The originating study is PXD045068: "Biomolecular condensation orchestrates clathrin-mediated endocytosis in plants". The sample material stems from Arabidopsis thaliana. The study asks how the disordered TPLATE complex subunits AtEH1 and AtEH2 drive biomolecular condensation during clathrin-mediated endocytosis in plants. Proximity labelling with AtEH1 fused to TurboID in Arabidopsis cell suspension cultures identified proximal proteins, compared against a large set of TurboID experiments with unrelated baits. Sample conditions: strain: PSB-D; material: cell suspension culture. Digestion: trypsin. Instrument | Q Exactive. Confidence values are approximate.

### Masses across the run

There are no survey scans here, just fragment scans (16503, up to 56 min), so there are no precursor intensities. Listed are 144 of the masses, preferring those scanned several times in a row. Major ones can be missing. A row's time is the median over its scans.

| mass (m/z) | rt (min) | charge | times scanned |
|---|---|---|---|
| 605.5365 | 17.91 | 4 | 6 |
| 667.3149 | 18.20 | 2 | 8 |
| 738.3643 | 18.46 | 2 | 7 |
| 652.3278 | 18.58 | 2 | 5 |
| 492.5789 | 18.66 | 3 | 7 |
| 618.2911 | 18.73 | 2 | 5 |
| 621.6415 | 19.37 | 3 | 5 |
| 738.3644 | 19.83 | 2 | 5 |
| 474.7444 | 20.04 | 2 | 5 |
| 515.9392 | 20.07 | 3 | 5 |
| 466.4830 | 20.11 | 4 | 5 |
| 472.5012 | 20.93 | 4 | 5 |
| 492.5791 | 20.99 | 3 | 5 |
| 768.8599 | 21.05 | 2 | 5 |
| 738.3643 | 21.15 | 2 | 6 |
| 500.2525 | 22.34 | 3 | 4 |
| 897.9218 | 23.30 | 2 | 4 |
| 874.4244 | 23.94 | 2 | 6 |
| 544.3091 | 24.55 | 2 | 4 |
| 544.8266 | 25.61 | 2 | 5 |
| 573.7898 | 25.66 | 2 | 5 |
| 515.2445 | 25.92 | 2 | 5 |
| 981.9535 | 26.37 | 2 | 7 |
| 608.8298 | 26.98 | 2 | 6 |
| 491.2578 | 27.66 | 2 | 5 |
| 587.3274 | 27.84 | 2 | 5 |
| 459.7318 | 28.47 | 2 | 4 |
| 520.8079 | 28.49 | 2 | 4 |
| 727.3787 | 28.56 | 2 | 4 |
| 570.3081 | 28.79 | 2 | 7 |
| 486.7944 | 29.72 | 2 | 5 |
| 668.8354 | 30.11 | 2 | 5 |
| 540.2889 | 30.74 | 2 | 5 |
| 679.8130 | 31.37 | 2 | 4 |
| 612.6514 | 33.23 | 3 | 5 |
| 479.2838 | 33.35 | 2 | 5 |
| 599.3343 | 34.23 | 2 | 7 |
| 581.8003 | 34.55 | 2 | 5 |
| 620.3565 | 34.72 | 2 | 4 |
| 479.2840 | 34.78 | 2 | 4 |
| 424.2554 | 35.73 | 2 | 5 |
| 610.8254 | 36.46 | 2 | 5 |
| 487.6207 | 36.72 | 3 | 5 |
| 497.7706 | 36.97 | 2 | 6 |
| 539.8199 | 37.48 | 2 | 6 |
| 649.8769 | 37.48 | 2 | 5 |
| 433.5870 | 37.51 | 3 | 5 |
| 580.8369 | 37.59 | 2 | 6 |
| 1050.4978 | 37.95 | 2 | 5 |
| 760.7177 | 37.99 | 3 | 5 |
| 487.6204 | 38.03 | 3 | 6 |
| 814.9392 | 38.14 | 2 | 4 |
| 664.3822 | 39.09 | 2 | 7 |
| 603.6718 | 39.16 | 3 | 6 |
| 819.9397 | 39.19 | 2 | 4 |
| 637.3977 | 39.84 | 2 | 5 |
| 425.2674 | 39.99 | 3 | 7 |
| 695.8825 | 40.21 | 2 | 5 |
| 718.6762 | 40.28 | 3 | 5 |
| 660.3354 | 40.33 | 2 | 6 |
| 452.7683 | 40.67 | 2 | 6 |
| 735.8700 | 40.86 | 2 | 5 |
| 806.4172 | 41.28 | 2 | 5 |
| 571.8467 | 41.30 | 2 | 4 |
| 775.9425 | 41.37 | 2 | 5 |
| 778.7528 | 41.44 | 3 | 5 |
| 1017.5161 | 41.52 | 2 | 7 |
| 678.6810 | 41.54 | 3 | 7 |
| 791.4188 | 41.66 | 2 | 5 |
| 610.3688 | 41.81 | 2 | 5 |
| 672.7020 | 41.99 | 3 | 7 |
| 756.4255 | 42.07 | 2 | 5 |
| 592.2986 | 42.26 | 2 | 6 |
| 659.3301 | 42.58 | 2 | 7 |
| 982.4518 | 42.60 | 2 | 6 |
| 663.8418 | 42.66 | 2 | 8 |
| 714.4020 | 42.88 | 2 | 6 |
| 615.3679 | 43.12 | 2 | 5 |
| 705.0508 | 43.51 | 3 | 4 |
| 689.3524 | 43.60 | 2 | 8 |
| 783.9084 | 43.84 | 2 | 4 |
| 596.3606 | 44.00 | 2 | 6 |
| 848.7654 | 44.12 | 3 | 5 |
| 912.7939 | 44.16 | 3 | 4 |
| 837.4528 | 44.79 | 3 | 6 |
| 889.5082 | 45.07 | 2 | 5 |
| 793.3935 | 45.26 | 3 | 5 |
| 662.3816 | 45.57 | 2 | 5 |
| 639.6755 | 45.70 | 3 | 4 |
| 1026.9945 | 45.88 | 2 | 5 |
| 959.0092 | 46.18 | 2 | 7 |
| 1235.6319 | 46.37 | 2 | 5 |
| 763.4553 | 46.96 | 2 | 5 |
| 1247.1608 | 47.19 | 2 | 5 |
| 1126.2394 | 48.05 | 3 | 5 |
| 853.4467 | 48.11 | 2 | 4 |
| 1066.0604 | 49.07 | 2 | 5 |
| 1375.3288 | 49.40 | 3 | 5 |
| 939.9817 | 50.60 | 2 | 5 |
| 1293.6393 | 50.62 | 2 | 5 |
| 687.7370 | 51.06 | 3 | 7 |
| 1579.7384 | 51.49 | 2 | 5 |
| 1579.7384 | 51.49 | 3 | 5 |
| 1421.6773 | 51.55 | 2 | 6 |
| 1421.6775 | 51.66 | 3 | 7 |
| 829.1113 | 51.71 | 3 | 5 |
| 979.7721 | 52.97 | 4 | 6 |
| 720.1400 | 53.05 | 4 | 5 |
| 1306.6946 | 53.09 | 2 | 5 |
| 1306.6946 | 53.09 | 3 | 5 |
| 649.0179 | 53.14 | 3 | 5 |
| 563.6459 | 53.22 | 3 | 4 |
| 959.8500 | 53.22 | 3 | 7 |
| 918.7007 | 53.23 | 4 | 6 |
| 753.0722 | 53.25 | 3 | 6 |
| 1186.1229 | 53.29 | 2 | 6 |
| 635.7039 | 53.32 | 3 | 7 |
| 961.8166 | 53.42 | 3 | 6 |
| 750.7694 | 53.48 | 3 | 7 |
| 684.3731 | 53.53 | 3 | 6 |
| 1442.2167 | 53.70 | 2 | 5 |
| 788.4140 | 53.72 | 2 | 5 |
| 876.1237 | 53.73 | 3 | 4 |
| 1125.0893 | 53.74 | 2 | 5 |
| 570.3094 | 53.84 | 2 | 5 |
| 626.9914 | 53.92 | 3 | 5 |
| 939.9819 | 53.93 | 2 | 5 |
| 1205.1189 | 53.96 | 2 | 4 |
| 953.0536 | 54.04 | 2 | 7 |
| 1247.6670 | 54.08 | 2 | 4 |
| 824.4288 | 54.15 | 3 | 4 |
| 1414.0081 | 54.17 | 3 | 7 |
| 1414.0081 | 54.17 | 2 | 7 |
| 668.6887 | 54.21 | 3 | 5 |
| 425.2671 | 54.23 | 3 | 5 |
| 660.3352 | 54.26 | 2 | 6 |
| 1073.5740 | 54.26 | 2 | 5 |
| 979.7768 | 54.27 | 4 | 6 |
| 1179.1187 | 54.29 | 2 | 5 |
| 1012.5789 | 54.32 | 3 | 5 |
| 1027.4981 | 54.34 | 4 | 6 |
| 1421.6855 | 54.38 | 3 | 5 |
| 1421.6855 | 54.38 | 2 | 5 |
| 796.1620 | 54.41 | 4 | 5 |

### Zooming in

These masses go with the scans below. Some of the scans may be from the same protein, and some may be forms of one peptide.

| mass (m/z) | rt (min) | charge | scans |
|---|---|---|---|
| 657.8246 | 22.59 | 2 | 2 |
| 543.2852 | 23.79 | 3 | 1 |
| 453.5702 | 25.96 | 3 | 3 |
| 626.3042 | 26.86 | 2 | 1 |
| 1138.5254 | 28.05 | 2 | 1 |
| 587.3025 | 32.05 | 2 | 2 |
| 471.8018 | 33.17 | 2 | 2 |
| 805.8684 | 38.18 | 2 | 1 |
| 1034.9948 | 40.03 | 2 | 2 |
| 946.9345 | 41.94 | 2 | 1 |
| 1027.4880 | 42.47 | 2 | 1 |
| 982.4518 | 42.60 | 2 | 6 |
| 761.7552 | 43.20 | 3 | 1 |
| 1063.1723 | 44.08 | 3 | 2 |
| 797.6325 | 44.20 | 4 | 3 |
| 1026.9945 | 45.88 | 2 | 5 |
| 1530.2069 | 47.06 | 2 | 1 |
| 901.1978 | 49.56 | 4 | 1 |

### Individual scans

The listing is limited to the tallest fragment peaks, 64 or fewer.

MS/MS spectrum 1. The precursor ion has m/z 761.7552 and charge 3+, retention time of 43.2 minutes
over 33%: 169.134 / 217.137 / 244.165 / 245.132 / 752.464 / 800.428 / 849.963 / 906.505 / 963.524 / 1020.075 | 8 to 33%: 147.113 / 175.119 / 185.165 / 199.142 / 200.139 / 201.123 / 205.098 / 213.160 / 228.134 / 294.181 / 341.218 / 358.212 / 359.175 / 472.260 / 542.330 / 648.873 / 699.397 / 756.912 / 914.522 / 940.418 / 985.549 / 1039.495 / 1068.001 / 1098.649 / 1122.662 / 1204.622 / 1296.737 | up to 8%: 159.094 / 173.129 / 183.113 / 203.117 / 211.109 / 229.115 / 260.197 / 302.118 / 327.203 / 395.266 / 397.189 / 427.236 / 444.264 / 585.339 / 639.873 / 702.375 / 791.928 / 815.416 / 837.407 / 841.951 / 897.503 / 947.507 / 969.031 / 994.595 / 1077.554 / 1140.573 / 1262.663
Annotated peaks:
147.113: y1
185.165: LV-CO internal
200.139: LN-CO internal
213.160: LV internal
217.137: a2
228.134: LN internal
244.165: y2
245.132: b2
327.203: NLV internal
341.218: LNL internal
358.212: b3
359.175: MLN internal
395.266: PLAL internal
444.264: a4
472.260: b4
542.330: y5
585.339: b5
699.397: y12^2
752.464: y7
756.912: y13^2
800.428: y14^2
849.963: y15^2
897.503: y16-H2O^2
906.505: y16^2
963.524: b17^2
994.595: y9
1020.075: y18^2
1122.662: y10
Putative peptide: LMLNLVSDFQQNKPLALNPK (0.99)
Source protein: Puromycin-sensitive aminopeptidase (MPA1, Q8H0S9)

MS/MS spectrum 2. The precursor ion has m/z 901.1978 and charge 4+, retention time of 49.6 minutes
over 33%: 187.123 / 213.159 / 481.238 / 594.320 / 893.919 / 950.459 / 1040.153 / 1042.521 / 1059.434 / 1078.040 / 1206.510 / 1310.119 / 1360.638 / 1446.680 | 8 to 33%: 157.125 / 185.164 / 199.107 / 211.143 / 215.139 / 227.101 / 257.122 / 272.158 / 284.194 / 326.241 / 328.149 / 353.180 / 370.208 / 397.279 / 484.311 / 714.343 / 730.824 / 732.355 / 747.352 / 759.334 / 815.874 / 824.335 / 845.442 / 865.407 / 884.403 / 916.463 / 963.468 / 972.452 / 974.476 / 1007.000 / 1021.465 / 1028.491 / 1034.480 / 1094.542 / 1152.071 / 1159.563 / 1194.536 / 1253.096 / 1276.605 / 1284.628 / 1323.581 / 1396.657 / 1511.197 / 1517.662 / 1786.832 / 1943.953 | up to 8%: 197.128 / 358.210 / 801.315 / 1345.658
Annotated peaks:
185.164: a2
199.107: PE-CO internal
213.159: b2
227.101: PE internal
272.158: LAS internal
284.194: VLA internal
326.241: b3
328.149: PET internal
397.279: b4
484.311: b5
730.824: y11^2
747.352: y6
759.334: y12^2
815.874: y13^2
865.407: y14^2
884.403: y7
893.919: y15^2
950.459: y16^2
1007.000: y17^2
1040.153: y28^3
1042.521: y18^2
1078.040: y19^2
1159.563: y20^2
1194.536: y9
1284.628: b13
1310.119: y23^2
1323.581: y10
1360.638: y24^2
1446.680: y26^2
1511.197: y27^2
1517.662: y12
1786.832: y15
Putative peptide: LVLASPETATDADYAAILGVIGHEYFHNWTGNR (0.99)
Source protein: Puromycin-sensitive aminopeptidase (MPA1, Q8H0S9)
Another precursor seems to contribute: SGTIMELLAEDGKPVSVDTPLFVIAP (3+, m/z 900.48): b7 732.355, b8 845.442, b13 1345.658, b19 1943.953

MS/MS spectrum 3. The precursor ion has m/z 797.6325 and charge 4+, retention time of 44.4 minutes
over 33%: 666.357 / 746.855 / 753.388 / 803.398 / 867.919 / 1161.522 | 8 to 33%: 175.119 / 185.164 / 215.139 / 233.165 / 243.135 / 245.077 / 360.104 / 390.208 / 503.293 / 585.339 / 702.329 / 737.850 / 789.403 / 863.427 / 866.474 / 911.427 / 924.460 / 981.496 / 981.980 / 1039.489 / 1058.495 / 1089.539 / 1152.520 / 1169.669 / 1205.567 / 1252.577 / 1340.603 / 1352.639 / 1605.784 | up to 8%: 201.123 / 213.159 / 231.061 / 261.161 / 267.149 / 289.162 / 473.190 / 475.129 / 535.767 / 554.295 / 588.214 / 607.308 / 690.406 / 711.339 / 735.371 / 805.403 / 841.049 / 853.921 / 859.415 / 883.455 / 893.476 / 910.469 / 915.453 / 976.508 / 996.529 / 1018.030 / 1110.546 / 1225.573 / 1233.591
Annotated peaks:
175.119: y1
201.123: IS internal
215.139: LT internal
231.061: DD internal
243.135: IE internal
245.077: DE internal
289.162: y2
360.104: DDE internal
390.208: y3
473.190: EIDD internal
475.129: DDED internal
503.293: y4
535.767: b9^2
666.357: y5
702.329: b12-H2O^2
711.339: b12^2
735.371: y6-H2O
737.850: b13-H2O^2
746.855: b13^2
753.388: y6
803.398: b14^2
805.403: b7
859.415: b15-NH3^2
866.474: y7
867.919: b15^2
915.453: b8-H2O
924.460: b16^2
981.496: y8
981.980: b17^2
1039.489: b18^2
1110.546: y9
1152.520: b20-H2O^2
1161.522: b20^2
1225.573: y10
1233.591: b10
1252.577: b22-H2O^2
1340.603: y11
1605.784: b14
Putative peptide: KDFETAIQHYSTAIEIDDEDISYLTNR (0.99)
Source protein: Hsp70-Hsp90 organizing protein 1 (HOP1, Q9LNB6)

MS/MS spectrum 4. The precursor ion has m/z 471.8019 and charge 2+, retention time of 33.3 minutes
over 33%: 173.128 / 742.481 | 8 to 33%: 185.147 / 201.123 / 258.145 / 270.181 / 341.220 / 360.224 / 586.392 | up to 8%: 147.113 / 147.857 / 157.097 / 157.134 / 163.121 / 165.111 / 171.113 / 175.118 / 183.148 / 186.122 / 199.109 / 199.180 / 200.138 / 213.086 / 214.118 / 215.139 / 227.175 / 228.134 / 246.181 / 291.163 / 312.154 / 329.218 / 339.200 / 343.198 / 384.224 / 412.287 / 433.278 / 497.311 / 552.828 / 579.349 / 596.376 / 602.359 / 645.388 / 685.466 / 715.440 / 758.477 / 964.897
Annotated peaks:
147.113: y1
157.097: GV internal
171.113: LG internal
173.128: a2
186.122: NV-CO internal
199.180: LL-CO internal
200.138: LN-CO internal
201.123: b2
214.118: NV internal
227.175: LL internal
228.134: LN internal
246.181: y2
258.145: b3
270.181: LGV internal
339.200: b4-H2O
341.220: LLN internal
343.198: y3-NH3
360.224: y3
586.392: y5
685.466: y6
742.481: y7
Putative peptide: SLGVLLNVK (0.99)
Source protein: Hsp70-Hsp90 organizing protein 1 (HOP1, Q9LNB6)

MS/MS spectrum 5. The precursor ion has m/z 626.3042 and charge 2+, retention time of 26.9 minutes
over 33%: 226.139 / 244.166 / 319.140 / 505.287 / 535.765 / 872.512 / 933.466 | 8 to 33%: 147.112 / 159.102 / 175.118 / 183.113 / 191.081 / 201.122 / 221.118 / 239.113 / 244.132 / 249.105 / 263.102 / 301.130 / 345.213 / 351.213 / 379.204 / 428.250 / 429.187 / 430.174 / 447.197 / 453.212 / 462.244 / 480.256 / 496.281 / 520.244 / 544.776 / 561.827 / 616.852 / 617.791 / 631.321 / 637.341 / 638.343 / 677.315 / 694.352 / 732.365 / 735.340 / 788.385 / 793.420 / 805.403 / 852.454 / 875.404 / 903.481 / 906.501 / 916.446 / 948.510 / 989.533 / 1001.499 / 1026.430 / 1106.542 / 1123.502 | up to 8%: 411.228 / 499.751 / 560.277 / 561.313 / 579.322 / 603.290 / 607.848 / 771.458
Annotated peaks:
244.132: b2
301.130: y2-H2O
319.140: y2
429.187: y3-H2O
430.174: y3-NH3
447.197: y3
520.244: b4
535.765: b9^2
560.277: y4
617.791: precursor-NH3^2
631.321: y5
732.365: y6
788.385: b7-NH3
805.403: b7
916.446: b8-NH3
933.466: b8
1123.502: y9
Putative peptide: KDFETAIQHY (0.99)
Source protein: Hsp70-Hsp90 organizing protein 1 (HOP1, Q9LNB6) (or a close relative)

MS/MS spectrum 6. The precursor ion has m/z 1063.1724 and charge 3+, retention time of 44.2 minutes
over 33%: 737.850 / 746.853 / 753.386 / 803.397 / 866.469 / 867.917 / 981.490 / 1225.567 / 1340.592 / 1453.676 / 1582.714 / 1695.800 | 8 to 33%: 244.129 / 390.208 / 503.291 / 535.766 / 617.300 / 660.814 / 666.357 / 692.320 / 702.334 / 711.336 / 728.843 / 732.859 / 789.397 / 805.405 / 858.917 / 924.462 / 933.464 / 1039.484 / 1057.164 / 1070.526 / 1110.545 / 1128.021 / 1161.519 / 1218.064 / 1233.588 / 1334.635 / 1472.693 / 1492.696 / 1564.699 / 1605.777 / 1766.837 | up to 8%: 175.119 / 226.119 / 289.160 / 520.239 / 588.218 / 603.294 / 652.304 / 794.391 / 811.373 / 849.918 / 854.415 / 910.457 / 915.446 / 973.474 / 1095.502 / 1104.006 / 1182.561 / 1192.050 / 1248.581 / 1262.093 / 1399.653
The same neutral mass as scan 3, in a different charge state and at about the same time. The peaks in common include that scan's y4, y5, y6, y7, y8, y9, y10 and y11.
Annotated peaks:
175.119: y1
226.119: b2-H2O
244.129: b2
289.160: y2
390.208: y3
503.291: y4
520.239: b4
535.766: b9^2
617.300: b10^2
652.304: b11-NH3^2
660.814: b11^2
666.357: y5
692.320: b6
702.334: b12-H2O^2
711.336: b12^2
737.850: b13-H2O^2
746.853: b13^2
753.386: y6
794.391: b14-H2O^2
803.397: b14^2
805.405: b7
858.917: b15-H2O^2
866.469: y7
867.917: b15^2
915.446: b8-H2O
924.462: b16^2
933.464: b8
981.490: y8
1039.484: b18^2
1057.164: precursor-H2O^3
1070.526: b9
1095.502: b19-NH3^2
1104.006: b19^2
1110.545: y9
1128.021: y19^2
1161.519: b20^2
1192.050: y20^2
1218.064: b21^2
1225.567: y10
1233.588: b10
1248.581: y21^2
1334.635: y23^2
1340.592: y11
1399.653: b24^2
1453.676: y12
1472.693: y25^2
1492.696: b13
1564.699: y13-H2O
1582.714: y13
1605.777: b14
1695.800: y14
1766.837: y15
Putative peptide: KDFETAIQHYSTAIEIDDEDISYLTNR (0.99)
Source protein: Hsp70-Hsp90 organizing protein 1 (HOP1, Q9LNB6)

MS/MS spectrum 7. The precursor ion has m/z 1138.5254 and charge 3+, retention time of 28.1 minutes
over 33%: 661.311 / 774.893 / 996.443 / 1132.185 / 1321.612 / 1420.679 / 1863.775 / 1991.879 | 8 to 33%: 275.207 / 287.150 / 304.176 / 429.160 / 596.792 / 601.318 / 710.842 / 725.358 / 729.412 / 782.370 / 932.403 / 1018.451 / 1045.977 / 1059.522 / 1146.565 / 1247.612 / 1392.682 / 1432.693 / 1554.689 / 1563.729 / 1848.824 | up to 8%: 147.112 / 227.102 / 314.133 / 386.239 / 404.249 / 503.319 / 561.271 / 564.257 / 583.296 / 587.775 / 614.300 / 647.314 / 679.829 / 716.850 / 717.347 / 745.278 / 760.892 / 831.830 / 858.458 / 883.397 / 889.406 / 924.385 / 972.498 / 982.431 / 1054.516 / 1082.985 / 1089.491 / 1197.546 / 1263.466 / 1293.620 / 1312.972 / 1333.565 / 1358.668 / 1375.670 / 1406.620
Annotated peaks:
147.112: y1
227.102: PE internal
275.207: y2
287.150: b2-NH3
304.176: b2
314.133: PES internal
386.239: y3-H2O
404.249: y3
429.160: PESD internal
503.319: y4
561.271: b10^2
596.792: b11^2
661.311: b12^2
710.842: b13^2
729.412: y6
858.458: y7
972.498: y8
1059.522: y9
1089.491: y30^3
1146.565: y10
1293.620: a12
1321.612: b12
1392.682: a13
1420.679: b13
1848.824: b17
Putative peptide: FRPPPPQGDEAEVPESDM[Oxidation]GQSSSNEPEVEKK (0.90)
Source protein: Hsp70-Hsp90 organizing protein 1 (HOP1, Q9LNB6)

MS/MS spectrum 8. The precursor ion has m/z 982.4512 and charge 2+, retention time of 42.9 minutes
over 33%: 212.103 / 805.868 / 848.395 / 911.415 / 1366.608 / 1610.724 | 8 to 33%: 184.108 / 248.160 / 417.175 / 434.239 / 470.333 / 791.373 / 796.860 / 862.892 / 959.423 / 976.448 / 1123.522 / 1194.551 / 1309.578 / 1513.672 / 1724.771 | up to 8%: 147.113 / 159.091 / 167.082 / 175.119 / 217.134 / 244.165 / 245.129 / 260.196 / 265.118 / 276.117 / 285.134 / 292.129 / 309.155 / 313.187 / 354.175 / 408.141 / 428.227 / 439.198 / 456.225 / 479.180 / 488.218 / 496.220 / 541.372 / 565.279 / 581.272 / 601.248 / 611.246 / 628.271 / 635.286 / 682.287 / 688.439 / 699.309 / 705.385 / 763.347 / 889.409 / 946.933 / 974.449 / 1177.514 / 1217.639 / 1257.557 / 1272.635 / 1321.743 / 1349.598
Annotated peaks:
147.113: y1
159.091: W immonium
184.108: PN-CO internal
212.103: PN internal
217.134: PF-CO internal
245.129: PF internal
248.160: y2
309.155: PNP internal
354.175: b4
417.175: PFGD internal
434.239: y3
456.225: PNPF internal
565.279: y4
581.272: b6-NH3
628.271: PNPFGD internal
791.373: y6
796.860: y14-H2O^2
805.868: y14^2
848.395: y7
862.892: y15^2
911.415: y16^2
946.933: y17^2
959.423: y8-NH3
976.448: y8
1123.522: y9
1194.551: y10
1309.578: y11
1366.608: y12
1513.672: y13
1610.724: y14
1724.771: y15
Putative peptide: AAPNPFGDAFQGPEMWTK (0.99)
Source protein: Hsp70-Hsp90 organizing protein 1 (HOP1, Q9LNB6)

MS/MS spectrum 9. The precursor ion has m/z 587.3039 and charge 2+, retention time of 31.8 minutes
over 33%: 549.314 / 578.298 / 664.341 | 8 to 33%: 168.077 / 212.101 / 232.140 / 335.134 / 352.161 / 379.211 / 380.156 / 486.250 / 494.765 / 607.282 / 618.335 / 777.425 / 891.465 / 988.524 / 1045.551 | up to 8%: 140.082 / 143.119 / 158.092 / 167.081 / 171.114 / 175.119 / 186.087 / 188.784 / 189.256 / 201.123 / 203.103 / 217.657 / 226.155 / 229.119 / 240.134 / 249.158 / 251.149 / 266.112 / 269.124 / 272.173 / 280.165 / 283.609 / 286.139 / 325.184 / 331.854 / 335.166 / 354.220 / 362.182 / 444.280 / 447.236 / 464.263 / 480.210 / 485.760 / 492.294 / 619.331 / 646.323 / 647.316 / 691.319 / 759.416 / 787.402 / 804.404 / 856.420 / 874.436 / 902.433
Annotated peaks:
158.092: y1-NH3
175.119: y1
212.101: b3
232.140: y2
325.184: GPAV internal
362.182: y3-NH3
379.211: y3
578.298: precursor-H2O^2
874.436: y9-NH3
891.465: y9
Putative peptide: GGPAVTPAGSFGR (0.90)
Source protein: NPL4-like protein 1 (At3g63000, Q9LYC2)

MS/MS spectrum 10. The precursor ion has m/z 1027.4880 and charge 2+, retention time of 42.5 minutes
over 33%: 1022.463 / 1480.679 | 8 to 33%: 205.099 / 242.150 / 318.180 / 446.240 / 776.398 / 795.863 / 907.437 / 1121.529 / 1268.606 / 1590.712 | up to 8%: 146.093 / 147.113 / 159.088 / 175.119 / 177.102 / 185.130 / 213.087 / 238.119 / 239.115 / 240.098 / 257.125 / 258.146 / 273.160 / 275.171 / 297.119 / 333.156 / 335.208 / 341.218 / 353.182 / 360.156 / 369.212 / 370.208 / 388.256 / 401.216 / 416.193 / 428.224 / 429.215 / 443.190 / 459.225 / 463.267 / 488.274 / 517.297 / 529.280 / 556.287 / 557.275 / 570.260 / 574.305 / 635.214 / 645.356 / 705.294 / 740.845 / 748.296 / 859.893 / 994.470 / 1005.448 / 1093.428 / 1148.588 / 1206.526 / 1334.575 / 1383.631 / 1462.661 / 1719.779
Annotated peaks:
147.113: y1
177.102: a2
205.099: b2
213.087: PD internal
242.150: LQ internal
257.125: QQ internal
258.146: y2-NH3
275.171: y2
318.180: b3
360.156: PDF internal
370.208: LQQ internal
388.256: y3
428.224: b4-H2O
429.215: b4-NH3
446.240: b4
459.225: PDFV internal
517.297: y4
556.287: b5-H2O
557.275: b5-NH3
645.356: y5
705.294: PDFVN[Deamidated]M internal
740.845: y12^2
776.398: y6
795.863: y13-H2O^2
859.893: y14-H2O^2
907.437: y7
1005.448: y8-NH3
1022.463: y8
1121.529: y9
1268.606: y10
1383.631: y11
1462.661: y12-H2O
1480.679: y12
1719.779: y14-NH3
Putative peptide: GFLQQPDFVN[Deamidated]MMQEIQK (0.99)
Source protein: Hsp70-Hsp90 organizing protein 1 (HOP1, Q9LNB6)

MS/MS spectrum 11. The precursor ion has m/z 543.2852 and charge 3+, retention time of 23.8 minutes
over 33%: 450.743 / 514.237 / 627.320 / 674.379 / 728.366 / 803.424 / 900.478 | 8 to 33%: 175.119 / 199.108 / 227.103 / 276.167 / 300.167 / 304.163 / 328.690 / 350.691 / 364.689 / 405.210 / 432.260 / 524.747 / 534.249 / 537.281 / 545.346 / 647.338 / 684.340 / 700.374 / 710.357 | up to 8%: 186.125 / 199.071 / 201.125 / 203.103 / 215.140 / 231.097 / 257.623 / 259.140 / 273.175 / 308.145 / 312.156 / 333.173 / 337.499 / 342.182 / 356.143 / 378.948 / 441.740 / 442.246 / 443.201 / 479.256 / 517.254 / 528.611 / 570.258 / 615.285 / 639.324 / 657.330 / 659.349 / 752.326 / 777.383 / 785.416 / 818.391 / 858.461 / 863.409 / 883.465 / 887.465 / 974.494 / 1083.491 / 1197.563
Annotated peaks:
175.119: y1
199.108: TP internal
215.140: LT internal
227.103: PE internal
257.623: b5^2
273.175: y4^2
304.163: y2
328.690: y5-H2O^2
342.182: b3
356.143: PEE internal
364.689: b7^2
432.260: y3
441.740: y7-H2O^2
443.201: NRGD internal
450.743: y7^2
514.237: b5
537.281: precursor-H2O^3
545.346: y4
627.320: b6
674.379: y5
700.374: a7
710.357: b7-H2O
728.366: b7
785.416: y6-H2O
803.424: y6
883.465: y7-NH3
900.478: y7
1083.491: b10
Putative peptide: ANRGDLTPEELKER (0.99)
Source protein: Hsp70-Hsp90 organizing protein 1 (HOP1, Q9LNB6) (or a close relative)

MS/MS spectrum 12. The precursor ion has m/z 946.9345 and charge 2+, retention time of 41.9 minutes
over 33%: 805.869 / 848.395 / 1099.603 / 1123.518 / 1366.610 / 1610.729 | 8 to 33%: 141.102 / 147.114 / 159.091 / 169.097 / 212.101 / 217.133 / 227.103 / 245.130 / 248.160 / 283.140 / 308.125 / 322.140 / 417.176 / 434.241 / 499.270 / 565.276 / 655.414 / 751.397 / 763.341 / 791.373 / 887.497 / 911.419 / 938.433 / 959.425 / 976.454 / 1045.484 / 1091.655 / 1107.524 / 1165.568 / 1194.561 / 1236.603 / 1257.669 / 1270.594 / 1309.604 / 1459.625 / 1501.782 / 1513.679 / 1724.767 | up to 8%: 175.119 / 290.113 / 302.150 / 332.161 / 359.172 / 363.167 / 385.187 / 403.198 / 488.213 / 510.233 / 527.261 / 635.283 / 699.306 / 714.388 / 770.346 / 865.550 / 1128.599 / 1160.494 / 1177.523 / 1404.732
Relative to scan 8, this peptide measures about 71.03 Da lighter. The peaks in common include that scan's y10, y11, y12, y13, y14, y14^2, y15 and y16^2. Shifted by that mass: that scan's b4 to 283.140 (b3 here).
Annotated peaks:
141.102: a2
147.114: y1
159.091: W immonium
169.097: b2
212.101: PN internal
217.133: PF-CO internal
227.103: PE internal
245.130: PF internal
248.160: y2
283.140: b3
302.150: PFG internal
359.172: NPF internal
363.167: b4-NH3
417.176: PFGD internal
434.241: y3
488.213: PFGDA internal
499.270: a5
510.233: b5-NH3
527.261: b5
565.276: y4
635.283: PFGDAF internal
699.306: b7
770.346: b8
791.373: y6
805.869: y14^2
848.395: y7
911.419: y16^2
938.433: precursor-NH3^2
959.425: y8-NH3
976.454: y8
1045.484: b10
1123.518: y9
1177.523: y10-NH3
1194.561: y10
1309.604: y11
1366.610: y12
1459.625: b14
1513.679: y13
1610.729: y14
1724.767: y15
Putative peptide: APNPFGDAFQGPEMWTK (0.99)
Source protein: Hsp70-Hsp90 organizing protein 1 (HOP1, Q9LNB6)

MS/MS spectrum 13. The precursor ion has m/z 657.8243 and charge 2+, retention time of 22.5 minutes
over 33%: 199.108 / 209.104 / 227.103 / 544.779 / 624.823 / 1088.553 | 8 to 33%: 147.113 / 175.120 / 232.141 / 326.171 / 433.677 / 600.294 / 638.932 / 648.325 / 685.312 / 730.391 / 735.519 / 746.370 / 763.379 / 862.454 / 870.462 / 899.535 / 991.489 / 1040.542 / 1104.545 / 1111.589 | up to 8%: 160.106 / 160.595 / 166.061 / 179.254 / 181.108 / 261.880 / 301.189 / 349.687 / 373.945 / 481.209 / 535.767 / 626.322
Annotated peaks:
147.113: y1
199.108: a2
227.103: b2
326.171: PEV internal
535.767: y9-H2O^2
544.779: y9^2
600.294: y10-H2O^2
763.379: y6
862.454: y7
991.489: y8
1088.553: y9
Putative peptide: PEPEVTEEKEK (0.99)
Source protein: Hsp70-Hsp90 organizing protein 1 (HOP1, Q9LNB6)

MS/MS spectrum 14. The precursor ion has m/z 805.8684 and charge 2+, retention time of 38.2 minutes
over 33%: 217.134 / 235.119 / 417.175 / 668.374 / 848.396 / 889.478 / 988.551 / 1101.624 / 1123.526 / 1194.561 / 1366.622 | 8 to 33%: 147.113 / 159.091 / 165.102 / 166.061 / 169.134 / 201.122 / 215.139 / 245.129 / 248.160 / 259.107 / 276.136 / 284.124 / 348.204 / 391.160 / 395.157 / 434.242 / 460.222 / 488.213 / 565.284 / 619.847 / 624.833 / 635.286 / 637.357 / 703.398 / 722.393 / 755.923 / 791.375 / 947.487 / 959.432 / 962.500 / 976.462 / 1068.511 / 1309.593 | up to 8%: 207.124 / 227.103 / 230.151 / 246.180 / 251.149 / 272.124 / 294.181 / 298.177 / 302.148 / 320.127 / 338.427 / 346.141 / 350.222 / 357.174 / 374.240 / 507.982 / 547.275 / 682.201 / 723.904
Compared with scan 12, this peptide measures about 282.13 Da lighter. The peaks in common include that scan's y4, y6, y7, y8, y9, y10, y11 and y12. Shifted by that mass: scan 12's b5 to 245.129 (b2 here), b7 to 417.175 (b4 here), b8 to 488.213 (b5 here).
Annotated peaks:
147.113: y1
159.091: W immonium
217.134: a2
227.103: PE internal
230.151: y2-H2O
245.129: b2
248.160: y2
276.136: FQ internal
284.124: GPE internal
302.148: b3
391.160: FGDA internal
417.175: b4
434.242: y3
460.222: a5
488.213: b5
547.275: y4-H2O
565.284: y4
635.286: b6
791.375: y6
848.396: y7
959.432: y8-NH3
976.462: y8
1123.526: y9
1194.561: y10
1309.593: y11
1366.622: y12
Putative peptide: PFGDAFQGPEMWTK (0.99)
Source protein: Hsp70-Hsp90 organizing protein 1 (HOP1, Q9LNB6)

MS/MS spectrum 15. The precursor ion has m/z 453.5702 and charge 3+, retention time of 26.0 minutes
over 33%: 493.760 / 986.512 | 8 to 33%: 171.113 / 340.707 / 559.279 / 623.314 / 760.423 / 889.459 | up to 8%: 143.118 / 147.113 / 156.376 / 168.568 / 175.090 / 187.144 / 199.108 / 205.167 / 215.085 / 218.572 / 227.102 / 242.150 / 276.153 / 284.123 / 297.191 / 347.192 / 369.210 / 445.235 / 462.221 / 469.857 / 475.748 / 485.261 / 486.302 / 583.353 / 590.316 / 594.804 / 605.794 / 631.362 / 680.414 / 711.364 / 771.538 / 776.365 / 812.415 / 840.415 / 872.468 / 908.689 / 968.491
Annotated peaks:
143.118: a2
147.113: y1
171.113: b2
199.108: PE-CO internal
227.102: PE internal
242.150: b3
276.153: y2
284.123: PEG internal
347.192: y3
445.235: y8^2
462.221: y4
493.760: y9^2
559.279: y10^2
590.316: y5
594.804: y11^2
623.314: y12^2
760.423: y7
889.459: y8
968.491: y9-H2O
986.512: y9
Putative peptide: LGAMPEGLKDAEK (0.99)
Source protein: Hsp70-Hsp90 organizing protein 1 (HOP1, Q9LNB6) (or a close relative)

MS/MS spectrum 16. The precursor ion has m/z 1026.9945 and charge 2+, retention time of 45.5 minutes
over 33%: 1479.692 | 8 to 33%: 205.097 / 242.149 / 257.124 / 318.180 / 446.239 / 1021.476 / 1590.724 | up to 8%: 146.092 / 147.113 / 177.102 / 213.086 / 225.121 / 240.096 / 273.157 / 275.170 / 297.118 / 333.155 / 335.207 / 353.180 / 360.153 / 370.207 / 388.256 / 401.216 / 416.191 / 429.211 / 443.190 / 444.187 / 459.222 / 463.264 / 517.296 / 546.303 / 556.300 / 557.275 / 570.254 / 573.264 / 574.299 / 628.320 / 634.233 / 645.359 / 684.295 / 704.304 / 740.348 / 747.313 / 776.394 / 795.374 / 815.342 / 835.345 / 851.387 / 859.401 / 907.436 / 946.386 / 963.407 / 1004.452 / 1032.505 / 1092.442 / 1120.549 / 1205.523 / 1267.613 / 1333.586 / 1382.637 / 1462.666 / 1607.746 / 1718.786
Against scan 10, the neutral mass is about 0.99 Da lighter. The peaks in common include scan 10's b4, y1, y2, y3, y4, y5, y6 and y7. Shifted by that mass: that scan's y8 to 1021.476, y9 to 1120.549, y10 to 1267.613, y11 to 1382.637, y12 to 1479.692.
Annotated peaks:
147.113: y1
177.102: a2
205.097: b2
213.086: PD internal
242.149: LQ internal
257.124: QQ internal
275.170: y2
318.180: b3
360.153: PDF internal
370.207: LQQ internal
388.256: y3
429.211: b4-NH3
446.239: b4
459.222: PDFV internal
517.296: y4
546.303: a5
557.275: b5-NH3
573.264: PDFVN internal
574.299: b5
628.320: y5-NH3
645.359: y5
704.304: PDFVNM internal
740.348: y12^2
776.394: y6
795.374: y13-H2O^2
859.401: y14-H2O^2
907.436: y7
1004.452: y8-NH3
1021.476: y8
1032.505: b9
1120.549: y9
1267.613: y10
1382.637: y11
1462.666: y12-NH3
1479.692: y12
1590.724: y13-NH3
1607.746: y13
1718.786: y14-NH3
Putative peptide: GFLQQPDFVNMMQEIQK (0.99)
Source protein: Hsp70-Hsp90 organizing protein 1 (HOP1, Q9LNB6)

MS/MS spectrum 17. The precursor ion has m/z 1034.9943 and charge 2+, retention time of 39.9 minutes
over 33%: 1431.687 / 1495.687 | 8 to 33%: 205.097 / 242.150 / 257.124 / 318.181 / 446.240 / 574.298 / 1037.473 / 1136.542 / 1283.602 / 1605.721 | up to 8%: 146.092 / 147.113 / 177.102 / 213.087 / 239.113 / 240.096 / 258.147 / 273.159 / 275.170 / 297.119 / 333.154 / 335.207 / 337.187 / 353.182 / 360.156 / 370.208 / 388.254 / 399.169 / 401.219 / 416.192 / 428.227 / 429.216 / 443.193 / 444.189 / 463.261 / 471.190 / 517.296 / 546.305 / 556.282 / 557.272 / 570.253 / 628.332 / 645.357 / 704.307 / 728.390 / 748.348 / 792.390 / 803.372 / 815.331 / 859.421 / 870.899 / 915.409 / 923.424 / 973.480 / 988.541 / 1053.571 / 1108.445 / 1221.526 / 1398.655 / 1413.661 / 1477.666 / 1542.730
Against scan 16, the neutral mass is about 16.00 Da heavier. Recurring here: scan 16's b3, b4, b5, y1, y2, y3, y4 and y5. Moved by the same mass: scan 16's y6 to 792.390, y7 to 923.424, y8 to 1037.473, y9 to 1136.542, y10 to 1283.602.
Annotated peaks:
147.113: y1
177.102: a2
205.097: b2
213.087: PD internal
242.150: LQ internal
257.124: QQ internal
258.147: y2-NH3
275.170: y2
318.181: b3
360.156: PDF internal
370.208: LQQ internal
388.254: y3
428.227: b4-H2O
429.216: b4-NH3
446.240: b4
517.296: y4
546.305: a5
556.282: b5-H2O
557.272: b5-NH3
574.298: b5
628.332: y5-NH3
645.357: y5
704.307: PDFVNM internal
728.390: y6-CH4SO
748.348: y12^2
792.390: y6
803.372: y13-H2O^2
923.424: y7
973.480: y8-CH4SO
1037.473: y8
1136.542: y9
1283.602: y10
1431.687: y12-CH4SO
1477.666: y12-H2O
1495.687: y12
Putative peptide: GFLQQPDFVNMM[Oxidation]QEIQK (0.98)
Source protein: Hsp70-Hsp90 organizing protein 1 (HOP1, Q9LNB6)

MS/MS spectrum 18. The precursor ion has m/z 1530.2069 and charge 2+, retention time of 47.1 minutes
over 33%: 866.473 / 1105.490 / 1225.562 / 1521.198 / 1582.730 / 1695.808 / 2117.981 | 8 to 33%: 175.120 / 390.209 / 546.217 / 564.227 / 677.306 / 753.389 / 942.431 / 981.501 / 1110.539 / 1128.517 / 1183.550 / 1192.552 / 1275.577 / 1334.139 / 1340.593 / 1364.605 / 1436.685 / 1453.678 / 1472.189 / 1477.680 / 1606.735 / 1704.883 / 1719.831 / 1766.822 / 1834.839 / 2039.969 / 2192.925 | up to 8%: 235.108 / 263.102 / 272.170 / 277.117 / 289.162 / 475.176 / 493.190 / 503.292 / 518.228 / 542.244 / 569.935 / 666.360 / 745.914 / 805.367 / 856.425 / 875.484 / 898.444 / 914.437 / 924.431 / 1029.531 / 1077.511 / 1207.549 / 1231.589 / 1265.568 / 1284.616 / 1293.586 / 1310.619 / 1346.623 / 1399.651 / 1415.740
Relative to scan 6, the neutral mass is about 128.10 Da lighter. Shared peaks include that scan's y8, y9, y10, y11, y12, y13, y14 and y15. Moved by the same mass: that scan's b6 to 564.227 (b5 here), b7 to 677.306 (b6 here), b8 to 805.367 (b7 here), b9 to 942.431 (b8 here), b10 to 1105.490 (b9 here).
Annotated peaks:
175.120: y1
235.108: a2
263.102: b2
277.117: FE internal
289.162: y2
390.209: y3
475.176: b4-H2O
493.190: b4
503.292: y4
546.217: b5-H2O
564.227: b5
666.360: y5
677.306: b6
753.389: y6
805.367: b7
866.473: y7
914.437: a8
924.431: b8-H2O
942.431: b8
981.501: y8
1105.490: b9
1110.539: y9
1183.550: y20-NH3^2
1207.549: y10-H2O
1225.562: y10
1265.568: a11
1275.577: b11-H2O
1293.586: b11
1340.593: y11
1364.605: b12
1453.678: y12
1477.680: b13
1521.198: precursor-H2O^2
1582.730: y13
1606.735: b14
1695.808: y14
1719.831: b15
1766.822: y15
1834.839: b16
2117.981: y18
Putative peptide: DFETAIQHYSTAIEIDDEDISYLTNR (0.99)
Source protein: Hsp70-Hsp90 organizing protein 1 (HOP1, Q9LNB6)

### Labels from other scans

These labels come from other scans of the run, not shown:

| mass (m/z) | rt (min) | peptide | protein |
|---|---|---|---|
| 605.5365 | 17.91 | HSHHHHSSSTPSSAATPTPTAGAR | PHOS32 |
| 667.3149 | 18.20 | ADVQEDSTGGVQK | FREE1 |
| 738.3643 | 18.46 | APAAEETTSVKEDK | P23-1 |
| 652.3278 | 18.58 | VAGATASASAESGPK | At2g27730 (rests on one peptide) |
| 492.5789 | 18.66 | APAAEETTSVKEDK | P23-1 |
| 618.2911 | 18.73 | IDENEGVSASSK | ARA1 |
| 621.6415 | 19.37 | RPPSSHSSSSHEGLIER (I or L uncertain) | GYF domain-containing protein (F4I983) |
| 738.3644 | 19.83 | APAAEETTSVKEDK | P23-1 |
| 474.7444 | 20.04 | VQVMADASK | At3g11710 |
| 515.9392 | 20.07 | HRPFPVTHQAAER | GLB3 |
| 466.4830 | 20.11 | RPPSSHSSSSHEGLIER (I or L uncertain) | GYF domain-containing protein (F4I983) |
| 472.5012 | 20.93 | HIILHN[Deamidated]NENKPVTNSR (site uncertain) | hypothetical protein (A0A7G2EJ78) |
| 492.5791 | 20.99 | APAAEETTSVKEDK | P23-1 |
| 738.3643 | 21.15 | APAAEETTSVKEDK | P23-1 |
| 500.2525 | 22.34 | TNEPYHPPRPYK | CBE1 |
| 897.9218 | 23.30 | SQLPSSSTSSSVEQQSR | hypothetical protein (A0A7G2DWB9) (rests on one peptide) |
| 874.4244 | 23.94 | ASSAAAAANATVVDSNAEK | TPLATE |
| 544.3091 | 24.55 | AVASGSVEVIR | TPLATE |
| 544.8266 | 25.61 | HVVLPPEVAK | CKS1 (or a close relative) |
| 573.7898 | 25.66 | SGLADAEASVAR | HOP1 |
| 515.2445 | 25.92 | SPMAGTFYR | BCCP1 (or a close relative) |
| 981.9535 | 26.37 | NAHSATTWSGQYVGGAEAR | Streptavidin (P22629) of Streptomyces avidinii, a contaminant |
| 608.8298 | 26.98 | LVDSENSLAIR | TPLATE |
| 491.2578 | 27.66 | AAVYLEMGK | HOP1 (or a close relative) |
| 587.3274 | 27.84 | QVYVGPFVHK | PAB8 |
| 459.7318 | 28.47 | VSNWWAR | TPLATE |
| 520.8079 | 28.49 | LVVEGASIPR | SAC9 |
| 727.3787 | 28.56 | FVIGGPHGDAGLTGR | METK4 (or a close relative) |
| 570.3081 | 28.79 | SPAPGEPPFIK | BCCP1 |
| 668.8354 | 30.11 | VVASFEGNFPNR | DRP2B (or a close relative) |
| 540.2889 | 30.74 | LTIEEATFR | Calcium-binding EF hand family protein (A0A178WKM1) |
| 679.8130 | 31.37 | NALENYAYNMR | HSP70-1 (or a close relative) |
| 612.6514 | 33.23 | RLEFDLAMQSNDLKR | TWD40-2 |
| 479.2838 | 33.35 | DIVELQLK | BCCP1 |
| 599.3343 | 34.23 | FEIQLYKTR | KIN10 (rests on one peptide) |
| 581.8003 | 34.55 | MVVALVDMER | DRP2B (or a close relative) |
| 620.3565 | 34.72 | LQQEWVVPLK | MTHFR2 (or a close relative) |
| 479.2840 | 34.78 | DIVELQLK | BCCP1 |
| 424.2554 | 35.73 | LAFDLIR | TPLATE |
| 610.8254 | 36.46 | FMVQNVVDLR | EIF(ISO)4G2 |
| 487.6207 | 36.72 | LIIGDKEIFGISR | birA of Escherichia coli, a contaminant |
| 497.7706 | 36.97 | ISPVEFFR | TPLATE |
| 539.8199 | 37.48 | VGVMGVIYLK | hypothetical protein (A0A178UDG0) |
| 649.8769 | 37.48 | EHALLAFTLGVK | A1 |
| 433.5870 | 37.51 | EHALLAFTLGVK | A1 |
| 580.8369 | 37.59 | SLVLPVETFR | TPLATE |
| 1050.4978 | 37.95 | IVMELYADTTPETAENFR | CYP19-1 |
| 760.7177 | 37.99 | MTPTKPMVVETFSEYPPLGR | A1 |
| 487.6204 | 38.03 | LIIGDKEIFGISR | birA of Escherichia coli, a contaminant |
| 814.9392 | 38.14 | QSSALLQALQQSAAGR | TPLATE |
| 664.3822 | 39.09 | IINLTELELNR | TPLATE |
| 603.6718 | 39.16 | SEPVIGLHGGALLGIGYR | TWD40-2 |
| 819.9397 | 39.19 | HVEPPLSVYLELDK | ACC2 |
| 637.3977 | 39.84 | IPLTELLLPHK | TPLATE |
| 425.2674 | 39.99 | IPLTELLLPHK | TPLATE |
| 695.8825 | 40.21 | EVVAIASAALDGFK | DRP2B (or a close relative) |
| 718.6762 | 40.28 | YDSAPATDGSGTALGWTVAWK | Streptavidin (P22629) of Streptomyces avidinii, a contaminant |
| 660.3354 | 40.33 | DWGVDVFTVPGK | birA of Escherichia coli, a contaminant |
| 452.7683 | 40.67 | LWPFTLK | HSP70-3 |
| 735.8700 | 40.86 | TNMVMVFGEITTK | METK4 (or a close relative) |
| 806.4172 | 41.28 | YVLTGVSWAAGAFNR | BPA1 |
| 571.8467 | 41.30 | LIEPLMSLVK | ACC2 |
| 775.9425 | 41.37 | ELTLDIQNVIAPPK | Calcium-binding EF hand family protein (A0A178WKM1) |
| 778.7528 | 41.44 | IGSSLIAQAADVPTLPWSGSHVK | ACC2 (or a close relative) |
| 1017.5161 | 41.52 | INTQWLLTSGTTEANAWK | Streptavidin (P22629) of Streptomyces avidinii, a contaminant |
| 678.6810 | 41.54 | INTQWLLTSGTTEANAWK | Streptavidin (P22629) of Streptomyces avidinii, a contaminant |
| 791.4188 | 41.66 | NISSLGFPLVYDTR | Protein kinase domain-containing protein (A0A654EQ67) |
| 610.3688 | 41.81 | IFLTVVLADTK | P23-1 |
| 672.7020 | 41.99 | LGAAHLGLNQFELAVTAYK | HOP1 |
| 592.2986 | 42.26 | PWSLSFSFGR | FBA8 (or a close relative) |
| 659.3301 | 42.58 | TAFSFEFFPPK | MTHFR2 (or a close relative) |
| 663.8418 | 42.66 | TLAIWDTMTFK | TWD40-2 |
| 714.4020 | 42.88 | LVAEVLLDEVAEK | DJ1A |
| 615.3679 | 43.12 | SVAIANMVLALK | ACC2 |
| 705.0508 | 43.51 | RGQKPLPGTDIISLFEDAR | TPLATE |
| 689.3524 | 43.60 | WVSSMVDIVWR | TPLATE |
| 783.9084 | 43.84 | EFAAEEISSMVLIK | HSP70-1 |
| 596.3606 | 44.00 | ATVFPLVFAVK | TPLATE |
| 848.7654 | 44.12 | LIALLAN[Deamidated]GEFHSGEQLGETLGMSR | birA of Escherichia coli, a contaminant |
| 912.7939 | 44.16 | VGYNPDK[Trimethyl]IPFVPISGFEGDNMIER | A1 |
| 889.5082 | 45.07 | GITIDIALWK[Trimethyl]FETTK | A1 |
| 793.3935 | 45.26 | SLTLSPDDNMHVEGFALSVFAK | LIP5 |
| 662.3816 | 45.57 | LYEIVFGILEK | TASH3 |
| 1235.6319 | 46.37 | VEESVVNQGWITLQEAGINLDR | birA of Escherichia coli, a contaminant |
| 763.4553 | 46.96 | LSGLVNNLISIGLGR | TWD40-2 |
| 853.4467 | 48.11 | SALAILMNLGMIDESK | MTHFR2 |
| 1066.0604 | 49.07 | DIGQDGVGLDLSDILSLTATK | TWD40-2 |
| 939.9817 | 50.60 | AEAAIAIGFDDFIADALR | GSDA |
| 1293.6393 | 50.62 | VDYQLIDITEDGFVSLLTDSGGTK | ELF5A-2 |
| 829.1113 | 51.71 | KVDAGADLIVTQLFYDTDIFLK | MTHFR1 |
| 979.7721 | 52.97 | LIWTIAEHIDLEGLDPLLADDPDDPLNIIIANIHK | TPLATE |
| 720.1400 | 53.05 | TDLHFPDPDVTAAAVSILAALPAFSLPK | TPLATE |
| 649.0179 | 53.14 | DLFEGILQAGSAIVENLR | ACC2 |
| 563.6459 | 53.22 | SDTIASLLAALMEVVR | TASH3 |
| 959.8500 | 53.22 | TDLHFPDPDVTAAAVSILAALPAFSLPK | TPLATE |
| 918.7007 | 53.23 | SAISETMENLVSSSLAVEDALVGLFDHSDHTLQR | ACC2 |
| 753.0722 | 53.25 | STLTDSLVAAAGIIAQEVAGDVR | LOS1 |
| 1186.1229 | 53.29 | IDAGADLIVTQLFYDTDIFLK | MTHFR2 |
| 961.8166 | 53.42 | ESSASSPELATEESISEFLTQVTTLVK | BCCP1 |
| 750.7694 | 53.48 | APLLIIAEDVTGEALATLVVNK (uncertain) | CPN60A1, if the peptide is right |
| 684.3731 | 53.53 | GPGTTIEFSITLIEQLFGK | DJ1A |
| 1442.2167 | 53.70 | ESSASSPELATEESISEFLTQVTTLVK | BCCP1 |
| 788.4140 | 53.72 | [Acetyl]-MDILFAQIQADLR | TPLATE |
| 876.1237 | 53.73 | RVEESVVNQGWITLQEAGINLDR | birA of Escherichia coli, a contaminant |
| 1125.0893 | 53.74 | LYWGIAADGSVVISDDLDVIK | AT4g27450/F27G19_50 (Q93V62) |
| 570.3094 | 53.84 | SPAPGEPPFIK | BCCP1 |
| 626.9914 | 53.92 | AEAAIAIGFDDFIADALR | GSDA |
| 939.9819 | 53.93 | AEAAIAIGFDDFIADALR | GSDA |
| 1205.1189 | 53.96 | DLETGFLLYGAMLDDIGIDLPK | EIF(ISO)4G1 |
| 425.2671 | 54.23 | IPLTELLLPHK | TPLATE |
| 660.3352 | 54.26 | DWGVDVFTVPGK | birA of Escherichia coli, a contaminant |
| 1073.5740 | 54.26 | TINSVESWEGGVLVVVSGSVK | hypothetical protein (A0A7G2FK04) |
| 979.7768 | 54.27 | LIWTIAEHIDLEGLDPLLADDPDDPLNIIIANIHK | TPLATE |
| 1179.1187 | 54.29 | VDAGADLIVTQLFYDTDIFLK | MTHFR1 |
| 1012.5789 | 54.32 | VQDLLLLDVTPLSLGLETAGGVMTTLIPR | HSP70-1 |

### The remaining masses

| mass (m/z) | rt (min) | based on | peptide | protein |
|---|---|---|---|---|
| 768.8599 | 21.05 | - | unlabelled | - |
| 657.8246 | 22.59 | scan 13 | PEPEVTEEKEK | HOP1 |
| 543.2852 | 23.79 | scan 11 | ANRGDLTPEELKER | HOP1 (or a close relative) |
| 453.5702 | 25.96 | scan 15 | LGAMPEGLKDAEK | HOP1 (or a close relative) |
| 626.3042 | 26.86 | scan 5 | KDFETAIQHY | HOP1 (or a close relative) |
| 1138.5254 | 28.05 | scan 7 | FRPPPPQGDEAEVPESDM[Oxidation]GQSSSNEPEVEKK | HOP1 |
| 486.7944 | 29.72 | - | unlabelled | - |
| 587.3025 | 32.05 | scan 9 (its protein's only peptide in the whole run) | GGPAVTPAGSFGR | At3g63000 (rests on one peptide) |
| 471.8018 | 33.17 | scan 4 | SLGVLLNVK | HOP1 |
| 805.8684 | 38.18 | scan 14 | PFGDAFQGPEMWTK | HOP1 |
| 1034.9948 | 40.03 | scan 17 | GFLQQPDFVNMM[Oxidation]QEIQK | HOP1 |
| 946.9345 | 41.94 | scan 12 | APNPFGDAFQGPEMWTK | HOP1 |
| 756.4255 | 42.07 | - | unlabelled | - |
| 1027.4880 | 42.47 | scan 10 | GFLQQPDFVN[Deamidated]MMQEIQK | HOP1 |
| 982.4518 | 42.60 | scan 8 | AAPNPFGDAFQGPEMWTK | HOP1 |
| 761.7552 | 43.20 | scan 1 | LMLNLVSDFQQNKPLALNPK | MPA1 |
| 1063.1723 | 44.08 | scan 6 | KDFETAIQHYSTAIEIDDEDISYLTNR | HOP1 |
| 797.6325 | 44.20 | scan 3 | KDFETAIQHYSTAIEIDDEDISYLTNR | HOP1 |
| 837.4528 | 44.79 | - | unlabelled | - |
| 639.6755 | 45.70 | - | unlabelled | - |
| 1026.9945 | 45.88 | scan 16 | GFLQQPDFVNMMQEIQK | HOP1 |
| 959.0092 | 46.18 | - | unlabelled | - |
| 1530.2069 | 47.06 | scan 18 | DFETAIQHYSTAIEIDDEDISYLTNR | HOP1 |
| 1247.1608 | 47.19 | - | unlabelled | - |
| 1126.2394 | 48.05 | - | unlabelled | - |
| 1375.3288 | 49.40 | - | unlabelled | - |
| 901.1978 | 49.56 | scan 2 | LVLASPETATDADYAAILGVIGHEYFHNWTGNR | MPA1 |
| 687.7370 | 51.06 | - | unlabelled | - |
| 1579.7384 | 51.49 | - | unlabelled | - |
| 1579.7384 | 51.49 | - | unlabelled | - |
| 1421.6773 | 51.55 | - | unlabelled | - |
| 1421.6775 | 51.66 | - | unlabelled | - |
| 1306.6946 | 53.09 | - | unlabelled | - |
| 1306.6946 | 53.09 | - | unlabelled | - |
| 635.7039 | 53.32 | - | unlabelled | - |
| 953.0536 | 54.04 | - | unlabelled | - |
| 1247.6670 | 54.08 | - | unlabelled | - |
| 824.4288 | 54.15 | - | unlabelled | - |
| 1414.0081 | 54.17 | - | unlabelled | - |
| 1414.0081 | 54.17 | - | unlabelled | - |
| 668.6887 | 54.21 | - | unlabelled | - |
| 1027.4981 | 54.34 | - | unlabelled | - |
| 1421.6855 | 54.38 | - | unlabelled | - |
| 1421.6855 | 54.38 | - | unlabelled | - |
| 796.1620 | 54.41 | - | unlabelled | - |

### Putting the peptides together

- Scans 1 and 2: 2 peptides of Puromycin-sensitive aminopeptidase (MPA1, Q8H0S9). These scans cover residues 279-311 and 587-606 of its 883 residues.
- Scans 3, 4, 5, 6, 7, 8, 10, 11, 12, 13, 14, 15, 16, 17 and 18: 12 peptides of Hsp70-Hsp90 organizing protein 1 (HOP1, Q9LNB6). These scans cover residues 122-139, 148-164, 181-220, 227-237, 258-284, 430-442 and 501-514 of its 572 residues. 3 of the peptides could also come from a close relative.